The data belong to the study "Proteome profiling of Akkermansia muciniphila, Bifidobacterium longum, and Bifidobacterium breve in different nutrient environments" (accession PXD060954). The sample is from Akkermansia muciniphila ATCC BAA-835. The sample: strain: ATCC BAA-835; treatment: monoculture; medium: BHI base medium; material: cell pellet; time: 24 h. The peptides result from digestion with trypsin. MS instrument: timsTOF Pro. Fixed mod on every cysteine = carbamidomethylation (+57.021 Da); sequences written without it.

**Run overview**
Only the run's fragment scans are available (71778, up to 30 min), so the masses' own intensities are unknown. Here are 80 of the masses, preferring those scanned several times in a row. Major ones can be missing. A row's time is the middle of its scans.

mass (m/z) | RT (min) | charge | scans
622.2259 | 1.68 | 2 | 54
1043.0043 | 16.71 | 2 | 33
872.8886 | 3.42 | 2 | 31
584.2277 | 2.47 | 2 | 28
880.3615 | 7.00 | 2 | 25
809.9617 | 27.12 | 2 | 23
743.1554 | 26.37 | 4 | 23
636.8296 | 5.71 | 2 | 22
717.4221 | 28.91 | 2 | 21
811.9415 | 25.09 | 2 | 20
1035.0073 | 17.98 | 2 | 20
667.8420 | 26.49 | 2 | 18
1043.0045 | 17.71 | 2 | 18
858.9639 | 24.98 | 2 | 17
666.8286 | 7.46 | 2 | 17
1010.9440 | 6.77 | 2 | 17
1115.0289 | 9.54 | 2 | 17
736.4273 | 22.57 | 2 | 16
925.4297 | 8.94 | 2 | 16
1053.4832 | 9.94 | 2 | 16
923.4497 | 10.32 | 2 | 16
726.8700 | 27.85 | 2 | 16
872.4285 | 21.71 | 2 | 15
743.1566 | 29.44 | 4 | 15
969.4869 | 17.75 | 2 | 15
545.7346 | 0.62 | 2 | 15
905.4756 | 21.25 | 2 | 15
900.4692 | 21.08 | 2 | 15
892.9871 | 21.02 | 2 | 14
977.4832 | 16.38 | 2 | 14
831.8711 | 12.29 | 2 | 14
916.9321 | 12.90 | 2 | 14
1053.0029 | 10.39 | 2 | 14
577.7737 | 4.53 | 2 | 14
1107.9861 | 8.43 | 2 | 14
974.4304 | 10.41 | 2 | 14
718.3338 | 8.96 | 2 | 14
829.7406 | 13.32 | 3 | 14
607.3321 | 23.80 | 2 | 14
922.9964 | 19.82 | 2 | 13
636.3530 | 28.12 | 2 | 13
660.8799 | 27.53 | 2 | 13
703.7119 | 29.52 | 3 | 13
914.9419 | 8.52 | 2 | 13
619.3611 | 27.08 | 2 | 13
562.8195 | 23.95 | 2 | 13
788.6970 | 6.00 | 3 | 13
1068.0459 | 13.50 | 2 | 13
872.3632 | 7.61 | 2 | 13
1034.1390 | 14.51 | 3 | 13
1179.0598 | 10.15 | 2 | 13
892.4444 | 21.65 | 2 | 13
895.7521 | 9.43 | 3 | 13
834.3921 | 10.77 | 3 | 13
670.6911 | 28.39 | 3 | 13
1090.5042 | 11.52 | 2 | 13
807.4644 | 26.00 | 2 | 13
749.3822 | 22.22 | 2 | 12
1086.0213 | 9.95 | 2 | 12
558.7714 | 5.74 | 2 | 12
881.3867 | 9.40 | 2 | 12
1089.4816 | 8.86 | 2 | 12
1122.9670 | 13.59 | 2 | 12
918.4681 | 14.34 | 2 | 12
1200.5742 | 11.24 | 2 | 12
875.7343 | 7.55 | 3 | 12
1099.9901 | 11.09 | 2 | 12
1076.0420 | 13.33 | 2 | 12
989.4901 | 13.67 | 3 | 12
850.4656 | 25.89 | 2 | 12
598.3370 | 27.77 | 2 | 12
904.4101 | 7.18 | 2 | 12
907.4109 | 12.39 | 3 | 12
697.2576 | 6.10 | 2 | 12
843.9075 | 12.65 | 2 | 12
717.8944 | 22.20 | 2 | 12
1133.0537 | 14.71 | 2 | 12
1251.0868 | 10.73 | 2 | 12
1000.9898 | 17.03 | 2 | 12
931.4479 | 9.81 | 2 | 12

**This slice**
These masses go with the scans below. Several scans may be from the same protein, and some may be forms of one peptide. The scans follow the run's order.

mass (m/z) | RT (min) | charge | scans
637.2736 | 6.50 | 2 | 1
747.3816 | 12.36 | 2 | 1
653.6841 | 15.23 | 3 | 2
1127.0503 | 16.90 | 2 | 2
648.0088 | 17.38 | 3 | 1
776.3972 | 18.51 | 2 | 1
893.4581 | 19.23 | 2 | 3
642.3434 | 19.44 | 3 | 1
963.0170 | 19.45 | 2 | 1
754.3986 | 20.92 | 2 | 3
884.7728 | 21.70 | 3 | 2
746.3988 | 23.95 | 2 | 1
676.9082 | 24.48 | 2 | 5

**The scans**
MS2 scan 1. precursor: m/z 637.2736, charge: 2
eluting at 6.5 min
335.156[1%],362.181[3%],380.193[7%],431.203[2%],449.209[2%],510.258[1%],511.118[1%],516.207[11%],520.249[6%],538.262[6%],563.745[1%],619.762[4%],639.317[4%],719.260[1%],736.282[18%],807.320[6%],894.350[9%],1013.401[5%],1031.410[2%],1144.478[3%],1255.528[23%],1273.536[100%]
Fragment matches:
335.156 y2
362.181 b3-H2O
380.193 b3
449.209 b4-H2O
516.207 y9^2
520.249 b5-H2O
538.262 b5
563.745 y10-H2O^2
719.260 y6-NH3
736.282 y6
807.320 y7
894.350 y8
1013.401 y9-H2O
1031.410 y9
1144.478 y10
1273.536 p
Ranking: {"EIHSAPGCSCR": "99%"}
Protein: mannose-1-phosphate guanylyltransferase (Amuc_1192, B2URD2)

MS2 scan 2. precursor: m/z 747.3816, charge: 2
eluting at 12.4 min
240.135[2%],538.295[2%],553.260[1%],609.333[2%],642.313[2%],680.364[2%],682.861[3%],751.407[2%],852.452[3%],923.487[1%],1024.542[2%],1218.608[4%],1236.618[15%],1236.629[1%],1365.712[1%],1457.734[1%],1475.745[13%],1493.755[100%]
Fragment matches:
240.135 b2-H2O
538.295 y4
553.260 b5-H2O
609.333 y5
642.313 b6
680.364 y6
682.861 y13^2
751.407 y7
852.452 y8
923.487 y9
1024.542 y10
1218.608 y12-H2O
1236.618 y12
1493.755 p
Ranking: {"EKPDTATAAAYLSR": "99%"}
Protein: mannose-1-phosphate guanylyltransferase (Amuc_1192, B2URD2)

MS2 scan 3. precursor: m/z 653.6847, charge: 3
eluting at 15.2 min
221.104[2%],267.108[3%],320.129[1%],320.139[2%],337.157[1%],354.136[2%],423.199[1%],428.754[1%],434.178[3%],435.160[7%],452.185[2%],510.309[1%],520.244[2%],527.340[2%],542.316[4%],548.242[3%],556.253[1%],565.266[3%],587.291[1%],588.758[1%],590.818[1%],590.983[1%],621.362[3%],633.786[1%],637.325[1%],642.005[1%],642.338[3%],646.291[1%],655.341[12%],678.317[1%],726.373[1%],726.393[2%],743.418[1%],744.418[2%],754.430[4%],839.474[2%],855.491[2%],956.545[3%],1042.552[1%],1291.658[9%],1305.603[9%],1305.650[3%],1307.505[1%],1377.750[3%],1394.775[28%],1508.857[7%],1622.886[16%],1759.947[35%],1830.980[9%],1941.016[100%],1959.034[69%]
Fragment matches:
320.139 b3-NH3
337.157 b3
428.754 y7^2
434.178 b4-H2O
435.160 b4-NH3
452.185 b4
510.309 y4-NH3
527.340 y4
542.316 y9^2
548.242 b5-NH3
565.266 b5
590.818 y10-H2O^2
726.393 y6-NH3
743.418 y6
754.430 y13^2
839.474 y7-NH3
1377.750 y12-NH3
1394.775 y12
1622.886 y14
1759.947 y15
1830.980 y16
1959.034 p
Ranking: {"QAHDIPVDNIISEPVRR": "99%"}
Protein: mannose-1-phosphate guanylyltransferase (Amuc_1192, B2URD2)

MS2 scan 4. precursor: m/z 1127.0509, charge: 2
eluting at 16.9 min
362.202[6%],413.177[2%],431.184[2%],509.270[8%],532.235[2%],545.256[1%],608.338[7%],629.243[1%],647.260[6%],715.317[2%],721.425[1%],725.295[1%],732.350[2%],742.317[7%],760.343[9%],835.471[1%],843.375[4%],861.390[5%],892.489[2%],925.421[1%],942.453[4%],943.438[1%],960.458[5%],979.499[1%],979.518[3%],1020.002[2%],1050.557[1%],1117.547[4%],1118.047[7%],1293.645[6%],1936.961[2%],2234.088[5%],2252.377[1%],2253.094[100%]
Fragment matches:
362.202 y3
413.177 b4-H2O
431.184 b4
509.270 y4
532.235 b5
608.338 y5
629.243 b6-H2O
647.260 b6
721.425 y6
732.350 a7
760.343 b7
835.471 y7
843.375 b8-H2O
861.390 b8
892.489 y8
942.453 b9-H2O
943.438 b9-NH3
960.458 b9
979.518 y9
1050.557 y10
1118.047 p-H2O^2
1293.645 y12
1936.961 y18
2253.094 p
Ranking: {"NTTNTDITVQDASGNIVFSQK": "99%"}
Protein: mannose-1-phosphate guanylyltransferase (Amuc_1192, B2URD2)

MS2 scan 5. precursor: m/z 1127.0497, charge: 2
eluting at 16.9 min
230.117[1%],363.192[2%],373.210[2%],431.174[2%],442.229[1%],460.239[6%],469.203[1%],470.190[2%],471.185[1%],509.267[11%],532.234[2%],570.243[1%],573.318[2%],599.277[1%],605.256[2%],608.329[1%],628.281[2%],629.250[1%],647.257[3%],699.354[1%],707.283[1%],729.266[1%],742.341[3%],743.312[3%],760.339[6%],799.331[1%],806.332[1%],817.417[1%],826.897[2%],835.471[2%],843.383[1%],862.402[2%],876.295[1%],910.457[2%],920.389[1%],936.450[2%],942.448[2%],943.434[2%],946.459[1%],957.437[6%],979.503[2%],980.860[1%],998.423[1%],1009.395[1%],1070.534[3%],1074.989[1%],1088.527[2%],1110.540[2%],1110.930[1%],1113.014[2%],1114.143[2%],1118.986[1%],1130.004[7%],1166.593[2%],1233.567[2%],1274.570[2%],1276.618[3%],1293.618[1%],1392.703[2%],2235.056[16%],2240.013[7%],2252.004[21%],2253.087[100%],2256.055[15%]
Same precursor as scan 4 and at about the same time. The peaks in common include that scan's b5, b6, b7, y4, y5, y7, y9 and y12.
Fragment matches:
509.267 y4
532.234 b5
608.329 y5
629.250 b6-H2O
647.257 b6
742.341 b7-H2O
743.312 b7-NH3
760.339 b7
835.471 y7
843.383 b8-H2O
942.448 b9-H2O
943.434 b9-NH3
979.503 y9
1088.527 b10
1274.570 b12
1276.618 y12-NH3
1293.618 y12
1392.703 y13
2253.087 p
Ranking: {"NTTNTDITVQDASGNIVFSQK": "99%"}
Protein: mannose-1-phosphate guanylyltransferase (Amuc_1192, B2URD2)

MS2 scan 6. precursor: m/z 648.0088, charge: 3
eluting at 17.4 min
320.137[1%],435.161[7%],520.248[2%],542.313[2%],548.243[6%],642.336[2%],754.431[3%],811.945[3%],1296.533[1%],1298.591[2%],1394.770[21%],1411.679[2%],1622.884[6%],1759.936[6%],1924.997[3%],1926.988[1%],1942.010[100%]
Against scan 3, the neutral mass is about 17.03 Da lighter. The peaks in common include that scan's y9^2, y12, y13^2, y14 and y15. Shifted by that mass: that scan's b3 to 320.137, b4 to 435.161, b5 to 548.243.
Fragment matches:
320.137 b3
435.161 b4
520.248 a5
542.313 y9^2
548.243 b5
642.336 p-NH3^3
754.431 y13^2
811.945 y14^2
1394.770 y12
1622.884 y14
1759.936 y15
1942.010 p
Ranking: {"[-17.0265]-QAHDIPVDNIISEPVRR": "90%"}
Protein: mannose-1-phosphate guanylyltransferase (Amuc_1192, B2URD2)

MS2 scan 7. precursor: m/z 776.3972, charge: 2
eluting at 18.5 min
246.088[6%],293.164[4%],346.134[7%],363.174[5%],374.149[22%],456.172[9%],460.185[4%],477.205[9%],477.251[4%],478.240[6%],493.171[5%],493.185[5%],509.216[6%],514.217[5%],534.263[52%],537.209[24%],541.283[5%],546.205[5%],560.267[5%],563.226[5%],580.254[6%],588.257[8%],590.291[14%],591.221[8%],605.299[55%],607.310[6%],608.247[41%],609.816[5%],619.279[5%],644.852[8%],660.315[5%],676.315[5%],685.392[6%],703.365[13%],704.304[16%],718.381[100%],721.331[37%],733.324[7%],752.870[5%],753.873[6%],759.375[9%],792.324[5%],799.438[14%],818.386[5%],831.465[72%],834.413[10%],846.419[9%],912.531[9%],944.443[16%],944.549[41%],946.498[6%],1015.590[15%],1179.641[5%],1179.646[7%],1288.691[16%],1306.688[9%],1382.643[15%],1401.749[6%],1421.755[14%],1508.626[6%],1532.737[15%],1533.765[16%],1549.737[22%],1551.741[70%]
Fragment matches:
246.088 b2
374.149 b3
477.205 int(NQYA)
509.216 a4
534.263 y6
537.209 b4
580.254 a5
591.221 b5-NH3
605.299 y7
608.247 b5
644.852 y13-H2O^2
704.304 b6-NH3
718.381 y8
721.331 b6
831.465 y9
834.413 b7
944.549 y10
1015.590 y11
1288.691 y13-H2O
1306.688 y13
Ranking: {"MNQYALILAGGSGTR": "99%"}
Protein: mannose-1-phosphate guanylyltransferase (Amuc_1192, B2URD2)

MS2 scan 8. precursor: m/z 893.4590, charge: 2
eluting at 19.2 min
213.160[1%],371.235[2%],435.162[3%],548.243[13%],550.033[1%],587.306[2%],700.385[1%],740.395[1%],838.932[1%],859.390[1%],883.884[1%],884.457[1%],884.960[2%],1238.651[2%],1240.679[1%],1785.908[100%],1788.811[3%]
Relative to scan 6, this peptide measures about 156.10 Da lighter. The peaks in common include that scan's b4 and b5. Moved by the same mass: scan 6's y12 to 1238.651 (y11 here).
Fragment matches:
371.235 y3
435.162 b4
548.243 b5
587.306 y5
700.385 y6
859.390 b8
884.457 p-H2O^2
884.960 p-NH3^2
1238.651 y11
1785.908 p
Ranking: {"[-17.0265]-QAHDIPVDNIISEPVR": "90%"}
Protein: mannose-1-phosphate guanylyltransferase (Amuc_1192, B2URD2)

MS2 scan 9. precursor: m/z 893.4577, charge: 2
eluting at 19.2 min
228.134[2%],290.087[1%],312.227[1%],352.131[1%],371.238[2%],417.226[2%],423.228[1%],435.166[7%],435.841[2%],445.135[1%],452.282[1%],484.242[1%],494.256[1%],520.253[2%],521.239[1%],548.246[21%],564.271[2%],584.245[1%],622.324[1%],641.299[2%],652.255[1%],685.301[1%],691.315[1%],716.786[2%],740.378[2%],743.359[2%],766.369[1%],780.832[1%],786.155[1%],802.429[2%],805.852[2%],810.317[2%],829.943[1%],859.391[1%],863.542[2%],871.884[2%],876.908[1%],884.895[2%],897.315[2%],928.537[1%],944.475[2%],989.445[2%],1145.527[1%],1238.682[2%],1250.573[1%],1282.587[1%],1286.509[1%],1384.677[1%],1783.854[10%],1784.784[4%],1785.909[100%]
The same precursor as scan 8 and at about the same time. Recurring here: that scan's b4, b5, b8 and y3.
Fragment matches:
371.238 y3
435.166 b4
520.253 a5
548.246 b5
802.429 y14^2
859.391 b8
1238.682 y11
1785.909 p
Ranking: {"[-17.0265]-QAHDIPVDNIISEPVR": "90%"}
Protein: mannose-1-phosphate guanylyltransferase (Amuc_1192, B2URD2)

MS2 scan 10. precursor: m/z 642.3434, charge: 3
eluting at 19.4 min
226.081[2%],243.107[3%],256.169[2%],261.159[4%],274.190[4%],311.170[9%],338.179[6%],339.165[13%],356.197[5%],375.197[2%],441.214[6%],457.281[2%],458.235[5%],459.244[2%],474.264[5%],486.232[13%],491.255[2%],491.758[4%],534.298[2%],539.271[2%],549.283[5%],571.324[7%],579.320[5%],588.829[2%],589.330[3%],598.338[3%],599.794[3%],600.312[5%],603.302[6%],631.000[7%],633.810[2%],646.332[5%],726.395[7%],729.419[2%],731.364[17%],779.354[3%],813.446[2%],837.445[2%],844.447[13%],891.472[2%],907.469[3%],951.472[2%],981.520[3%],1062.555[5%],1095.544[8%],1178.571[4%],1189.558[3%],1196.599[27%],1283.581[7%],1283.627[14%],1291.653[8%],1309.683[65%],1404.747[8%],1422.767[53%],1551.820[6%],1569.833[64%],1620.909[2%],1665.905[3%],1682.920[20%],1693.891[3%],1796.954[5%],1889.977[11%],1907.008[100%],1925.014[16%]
Fragment matches:
226.081 b2-NH3
243.107 b2
261.159 int(IF)
274.190 y2
338.179 b3-H2O
339.165 b3-NH3
356.197 b3
474.264 y4
486.232 b4-NH3
491.255 y8^2
539.271 y9-H2O^2
588.829 b10-H2O^2
589.330 b10-NH3^2
598.338 b5-H2O
603.302 y5
646.332 y11-H2O^2
726.395 b12^2
729.419 b6
731.364 y6
813.446 b7-NH3
844.447 y7
981.520 y8
1095.544 y9
1178.571 y10-H2O
1196.599 y10
1291.653 y11-H2O
1309.683 y11
1404.747 y12-H2O
1422.767 y12
1551.820 y13-H2O
1569.833 y13
1665.905 y14-NH3
1682.920 y14
1796.954 y15
1925.014 p
Ranking: {"QNIFILTNHLQEAEVR": "99%"}
Protein: mannose-1-phosphate guanylyltransferase (Amuc_1192, B2URD2)

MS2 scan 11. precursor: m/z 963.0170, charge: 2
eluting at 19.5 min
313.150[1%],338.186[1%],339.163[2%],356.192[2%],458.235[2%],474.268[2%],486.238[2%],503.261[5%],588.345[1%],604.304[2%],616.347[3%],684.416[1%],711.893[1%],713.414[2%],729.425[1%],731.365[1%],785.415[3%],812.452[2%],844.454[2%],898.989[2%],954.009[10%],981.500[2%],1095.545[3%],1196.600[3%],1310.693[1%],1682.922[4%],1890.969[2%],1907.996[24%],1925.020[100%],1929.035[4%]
The same neutral mass as scan 10, in a different charge state and at about the same time. Recurring here: that scan's b6, y4, y6, y7, y8, y9, y10 and y14.
Fragment matches:
338.186 b3-H2O
339.163 b3-NH3
356.192 b3
474.268 y4
486.238 b4-NH3
503.261 b4
588.345 a5
616.347 b5
711.893 y12^2
729.425 b6
731.365 y6
785.415 y13^2
812.452 b7-H2O
844.454 y7
898.989 y15^2
954.009 p-H2O^2
981.500 y8
1095.545 y9
1196.600 y10
1682.922 y14
1925.020 p
Ranking: {"QNIFILTNHLQEAEVR": "99%"}
Protein: mannose-1-phosphate guanylyltransferase (Amuc_1192, B2URD2)

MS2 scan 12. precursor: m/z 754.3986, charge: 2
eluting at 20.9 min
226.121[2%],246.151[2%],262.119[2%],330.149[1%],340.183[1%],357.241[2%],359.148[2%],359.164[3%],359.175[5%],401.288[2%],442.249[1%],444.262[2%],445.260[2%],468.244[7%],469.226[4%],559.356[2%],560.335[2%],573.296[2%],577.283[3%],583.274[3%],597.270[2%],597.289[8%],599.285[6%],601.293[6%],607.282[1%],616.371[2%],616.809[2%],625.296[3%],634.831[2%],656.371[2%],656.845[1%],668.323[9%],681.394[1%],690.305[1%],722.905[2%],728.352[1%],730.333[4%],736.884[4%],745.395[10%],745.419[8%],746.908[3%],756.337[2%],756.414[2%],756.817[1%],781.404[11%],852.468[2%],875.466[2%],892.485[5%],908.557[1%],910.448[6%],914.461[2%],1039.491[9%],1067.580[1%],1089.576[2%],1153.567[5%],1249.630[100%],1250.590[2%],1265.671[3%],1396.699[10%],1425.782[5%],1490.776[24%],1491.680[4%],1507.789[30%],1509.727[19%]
Fragment matches:
401.288 y3
559.356 y5
577.283 y10^2
599.285 b5-NH3
745.395 p-H2O^2
745.419 y7
875.466 y8-NH3
892.485 y8
1153.567 y10
1249.630 y11-NH3
1507.789 p
Ranking: {"QLLNM[+15.9949]FGEGTLLR": "90%"}
Protein: mannose-1-phosphate guanylyltransferase (Amuc_1192, B2URD2)

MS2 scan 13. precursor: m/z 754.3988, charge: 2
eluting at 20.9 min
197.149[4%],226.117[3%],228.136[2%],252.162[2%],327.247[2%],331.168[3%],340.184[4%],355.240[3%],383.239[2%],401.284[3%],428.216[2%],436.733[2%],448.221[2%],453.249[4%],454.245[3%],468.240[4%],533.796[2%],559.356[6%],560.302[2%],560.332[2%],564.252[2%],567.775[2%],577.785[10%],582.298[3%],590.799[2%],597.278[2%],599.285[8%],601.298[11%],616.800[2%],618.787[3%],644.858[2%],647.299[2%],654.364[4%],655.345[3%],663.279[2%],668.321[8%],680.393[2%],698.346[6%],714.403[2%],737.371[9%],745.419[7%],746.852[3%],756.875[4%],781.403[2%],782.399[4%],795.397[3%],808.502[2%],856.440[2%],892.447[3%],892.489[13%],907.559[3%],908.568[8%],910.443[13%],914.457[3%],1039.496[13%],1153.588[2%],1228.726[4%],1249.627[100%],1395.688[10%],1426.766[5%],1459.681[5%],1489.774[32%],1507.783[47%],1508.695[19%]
The same precursor as scan 12 and at about the same time. Recurring here: that scan's y3, y5, y7, y8 and y10.
Fragment matches:
355.240 b3
401.284 y3
559.356 y5
599.285 b5-NH3
745.419 y7
892.489 y8
1153.588 y10
1249.627 y11-NH3
Ranking: {"QLLNM[+15.9949]FGEGTLLR": "90%"}
Protein: mannose-1-phosphate guanylyltransferase (Amuc_1192, B2URD2)

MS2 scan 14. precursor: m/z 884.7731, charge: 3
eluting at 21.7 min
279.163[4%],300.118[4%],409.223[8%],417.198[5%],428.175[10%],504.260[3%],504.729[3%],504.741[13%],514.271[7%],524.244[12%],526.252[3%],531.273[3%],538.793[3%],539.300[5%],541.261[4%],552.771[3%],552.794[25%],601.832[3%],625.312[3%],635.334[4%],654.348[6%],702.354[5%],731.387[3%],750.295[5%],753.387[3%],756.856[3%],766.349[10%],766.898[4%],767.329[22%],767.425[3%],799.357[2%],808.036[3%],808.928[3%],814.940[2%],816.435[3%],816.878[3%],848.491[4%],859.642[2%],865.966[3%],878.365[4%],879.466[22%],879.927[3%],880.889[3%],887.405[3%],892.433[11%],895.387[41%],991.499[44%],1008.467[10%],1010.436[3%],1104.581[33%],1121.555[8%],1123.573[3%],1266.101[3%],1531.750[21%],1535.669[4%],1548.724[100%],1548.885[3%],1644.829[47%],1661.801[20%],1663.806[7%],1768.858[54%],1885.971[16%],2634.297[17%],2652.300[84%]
Fragment matches:
300.118 int(PSD)
409.223 y3
428.175 int(PSDQ)
504.741 y8^2
524.244 y4
541.261 int(PSDQL)
552.771 y9-NH3^2
552.794 b11^2
625.312 y10^2
635.334 int(PHGVML)
654.348 int(PSDQLI)
702.354 b14^2
750.295 y6-NH3
766.349 y13-NH3^2
767.329 y6
878.365 y7-NH3
879.466 b17^2
892.433 b9
895.387 y7
991.499 b10
1008.467 y8
1104.581 b11
1121.555 y9
1531.750 b15
1548.724 y13
1644.829 b16
1661.801 y14
1885.971 b18
2652.300 p
Ranking: {"AADPHGVMLVIPSDQLIQDQDSFR": "90%"}
Protein: mannose-1-phosphate guanylyltransferase (Amuc_1192, B2URD2)

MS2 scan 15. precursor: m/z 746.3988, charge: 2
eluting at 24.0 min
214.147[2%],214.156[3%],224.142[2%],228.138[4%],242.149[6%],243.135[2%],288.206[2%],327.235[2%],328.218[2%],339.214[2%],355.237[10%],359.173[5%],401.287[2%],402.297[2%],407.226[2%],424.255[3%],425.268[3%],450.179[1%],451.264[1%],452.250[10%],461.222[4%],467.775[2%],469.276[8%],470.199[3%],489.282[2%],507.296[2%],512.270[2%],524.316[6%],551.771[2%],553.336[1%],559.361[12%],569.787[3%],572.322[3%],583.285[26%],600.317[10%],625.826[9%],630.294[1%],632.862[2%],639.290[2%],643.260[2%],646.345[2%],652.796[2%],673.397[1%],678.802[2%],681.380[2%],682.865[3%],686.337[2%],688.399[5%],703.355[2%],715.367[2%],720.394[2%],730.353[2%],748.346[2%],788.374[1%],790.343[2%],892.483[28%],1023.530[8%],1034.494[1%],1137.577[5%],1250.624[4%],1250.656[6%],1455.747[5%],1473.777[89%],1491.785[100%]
Compared with scan 12, the neutral mass is about 16.00 Da lighter. Recurring here: that scan's y3, y5 and y8. Shifted by that mass: scan 12's y10 to 1137.577.
Fragment matches:
214.156 a2
224.142 b2-H2O
242.149 b2
288.206 y2
327.235 a3
355.237 b3
359.173 int(LNM)
401.287 y3
450.179 int(NMFG)
451.264 b4-H2O
452.250 b4-NH3
469.276 b4
512.270 y9^2
559.361 y5
572.322 a5
583.285 b5-NH3
600.317 b5
625.826 y11^2
688.399 y6
730.353 b6-NH3
892.483 y8
1023.530 y9
1137.577 y10
1250.656 y11
Ranking: {"QLLNMFGEGTLLR": "99%"}
Protein: mannose-1-phosphate guanylyltransferase (Amuc_1192, B2URD2)

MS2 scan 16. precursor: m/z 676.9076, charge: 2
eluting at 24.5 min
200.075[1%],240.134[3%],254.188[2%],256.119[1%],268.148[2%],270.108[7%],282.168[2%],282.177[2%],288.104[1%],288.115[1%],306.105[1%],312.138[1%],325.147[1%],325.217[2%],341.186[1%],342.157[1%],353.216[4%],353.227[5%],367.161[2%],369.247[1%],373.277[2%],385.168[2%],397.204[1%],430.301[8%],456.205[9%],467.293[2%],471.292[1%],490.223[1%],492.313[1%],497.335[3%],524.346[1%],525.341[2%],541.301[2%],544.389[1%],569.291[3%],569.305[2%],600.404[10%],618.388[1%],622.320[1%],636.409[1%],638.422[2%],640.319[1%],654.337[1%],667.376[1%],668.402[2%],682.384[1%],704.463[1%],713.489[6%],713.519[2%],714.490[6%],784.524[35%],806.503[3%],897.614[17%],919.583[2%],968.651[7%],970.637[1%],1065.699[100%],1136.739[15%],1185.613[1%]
Fragment matches:
240.134 int(APA)
270.108 b3-H2O
282.177 int(PAI)
288.115 b3
353.216 int(APAI)
367.161 b4-H2O
369.247 int(AIAL)
373.277 y3
385.168 b4
430.301 y4
456.205 b5
569.291 b6
600.404 y6
622.320 b7-H2O
640.319 b7
668.402 p-NH3^2
713.489 y7
784.524 y8
897.614 y9
968.651 y10
1065.699 y11
1136.739 y12
Ranking: {"DTAPAIALGIGLIK": "99%"}
Protein: mannose-1-phosphate guanylyltransferase (Amuc_1192, B2URD2)

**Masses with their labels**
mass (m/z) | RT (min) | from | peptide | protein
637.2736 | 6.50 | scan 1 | EIHSAPGCSCR | mannose-1-phosphate guanylyltransferase (B2URD2)
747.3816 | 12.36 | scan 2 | EKPDTATAAAYLSR | mannose-1-phosphate guanylyltransferase (B2URD2)
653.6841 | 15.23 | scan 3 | QAHDIPVDNIISEPVRR | mannose-1-phosphate guanylyltransferase (B2URD2)
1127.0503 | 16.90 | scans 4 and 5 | NTTNTDITVQDASGNIVFSQK | mannose-1-phosphate guanylyltransferase (B2URD2)
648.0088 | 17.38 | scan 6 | [-17.0265]-QAHDIPVDNIISEPVRR | mannose-1-phosphate guanylyltransferase (B2URD2)
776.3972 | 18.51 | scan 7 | MNQYALILAGGSGTR | mannose-1-phosphate guanylyltransferase (B2URD2)
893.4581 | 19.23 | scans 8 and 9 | [-17.0265]-QAHDIPVDNIISEPVR | mannose-1-phosphate guanylyltransferase (B2URD2)
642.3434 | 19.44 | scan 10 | QNIFILTNHLQEAEVR | mannose-1-phosphate guanylyltransferase (B2URD2)
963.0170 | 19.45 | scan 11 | QNIFILTNHLQEAEVR | mannose-1-phosphate guanylyltransferase (B2URD2)
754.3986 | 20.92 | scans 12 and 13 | QLLNM[+15.9949]FGEGTLLR | mannose-1-phosphate guanylyltransferase (B2URD2)
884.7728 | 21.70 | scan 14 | AADPHGVMLVIPSDQLIQDQDSFR | mannose-1-phosphate guanylyltransferase (B2URD2)
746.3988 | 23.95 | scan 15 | QLLNMFGEGTLLR | mannose-1-phosphate guanylyltransferase (B2URD2)
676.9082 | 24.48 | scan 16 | DTAPAIALGIGLIK | mannose-1-phosphate guanylyltransferase (B2URD2)

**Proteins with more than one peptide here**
- Scans 1, 2, 3, 4, 5, 6, 7, 8, 9, 10, 11, 12, 13, 14, 15 and 16: 10 peptides of mannose-1-phosphate guanylyltransferase (Amuc_1192, B2URD2). These scans cover residues 1-15, 27-39, 52-67, 69-123, 161-171, 178-191 and 287-307 of its 352 residues.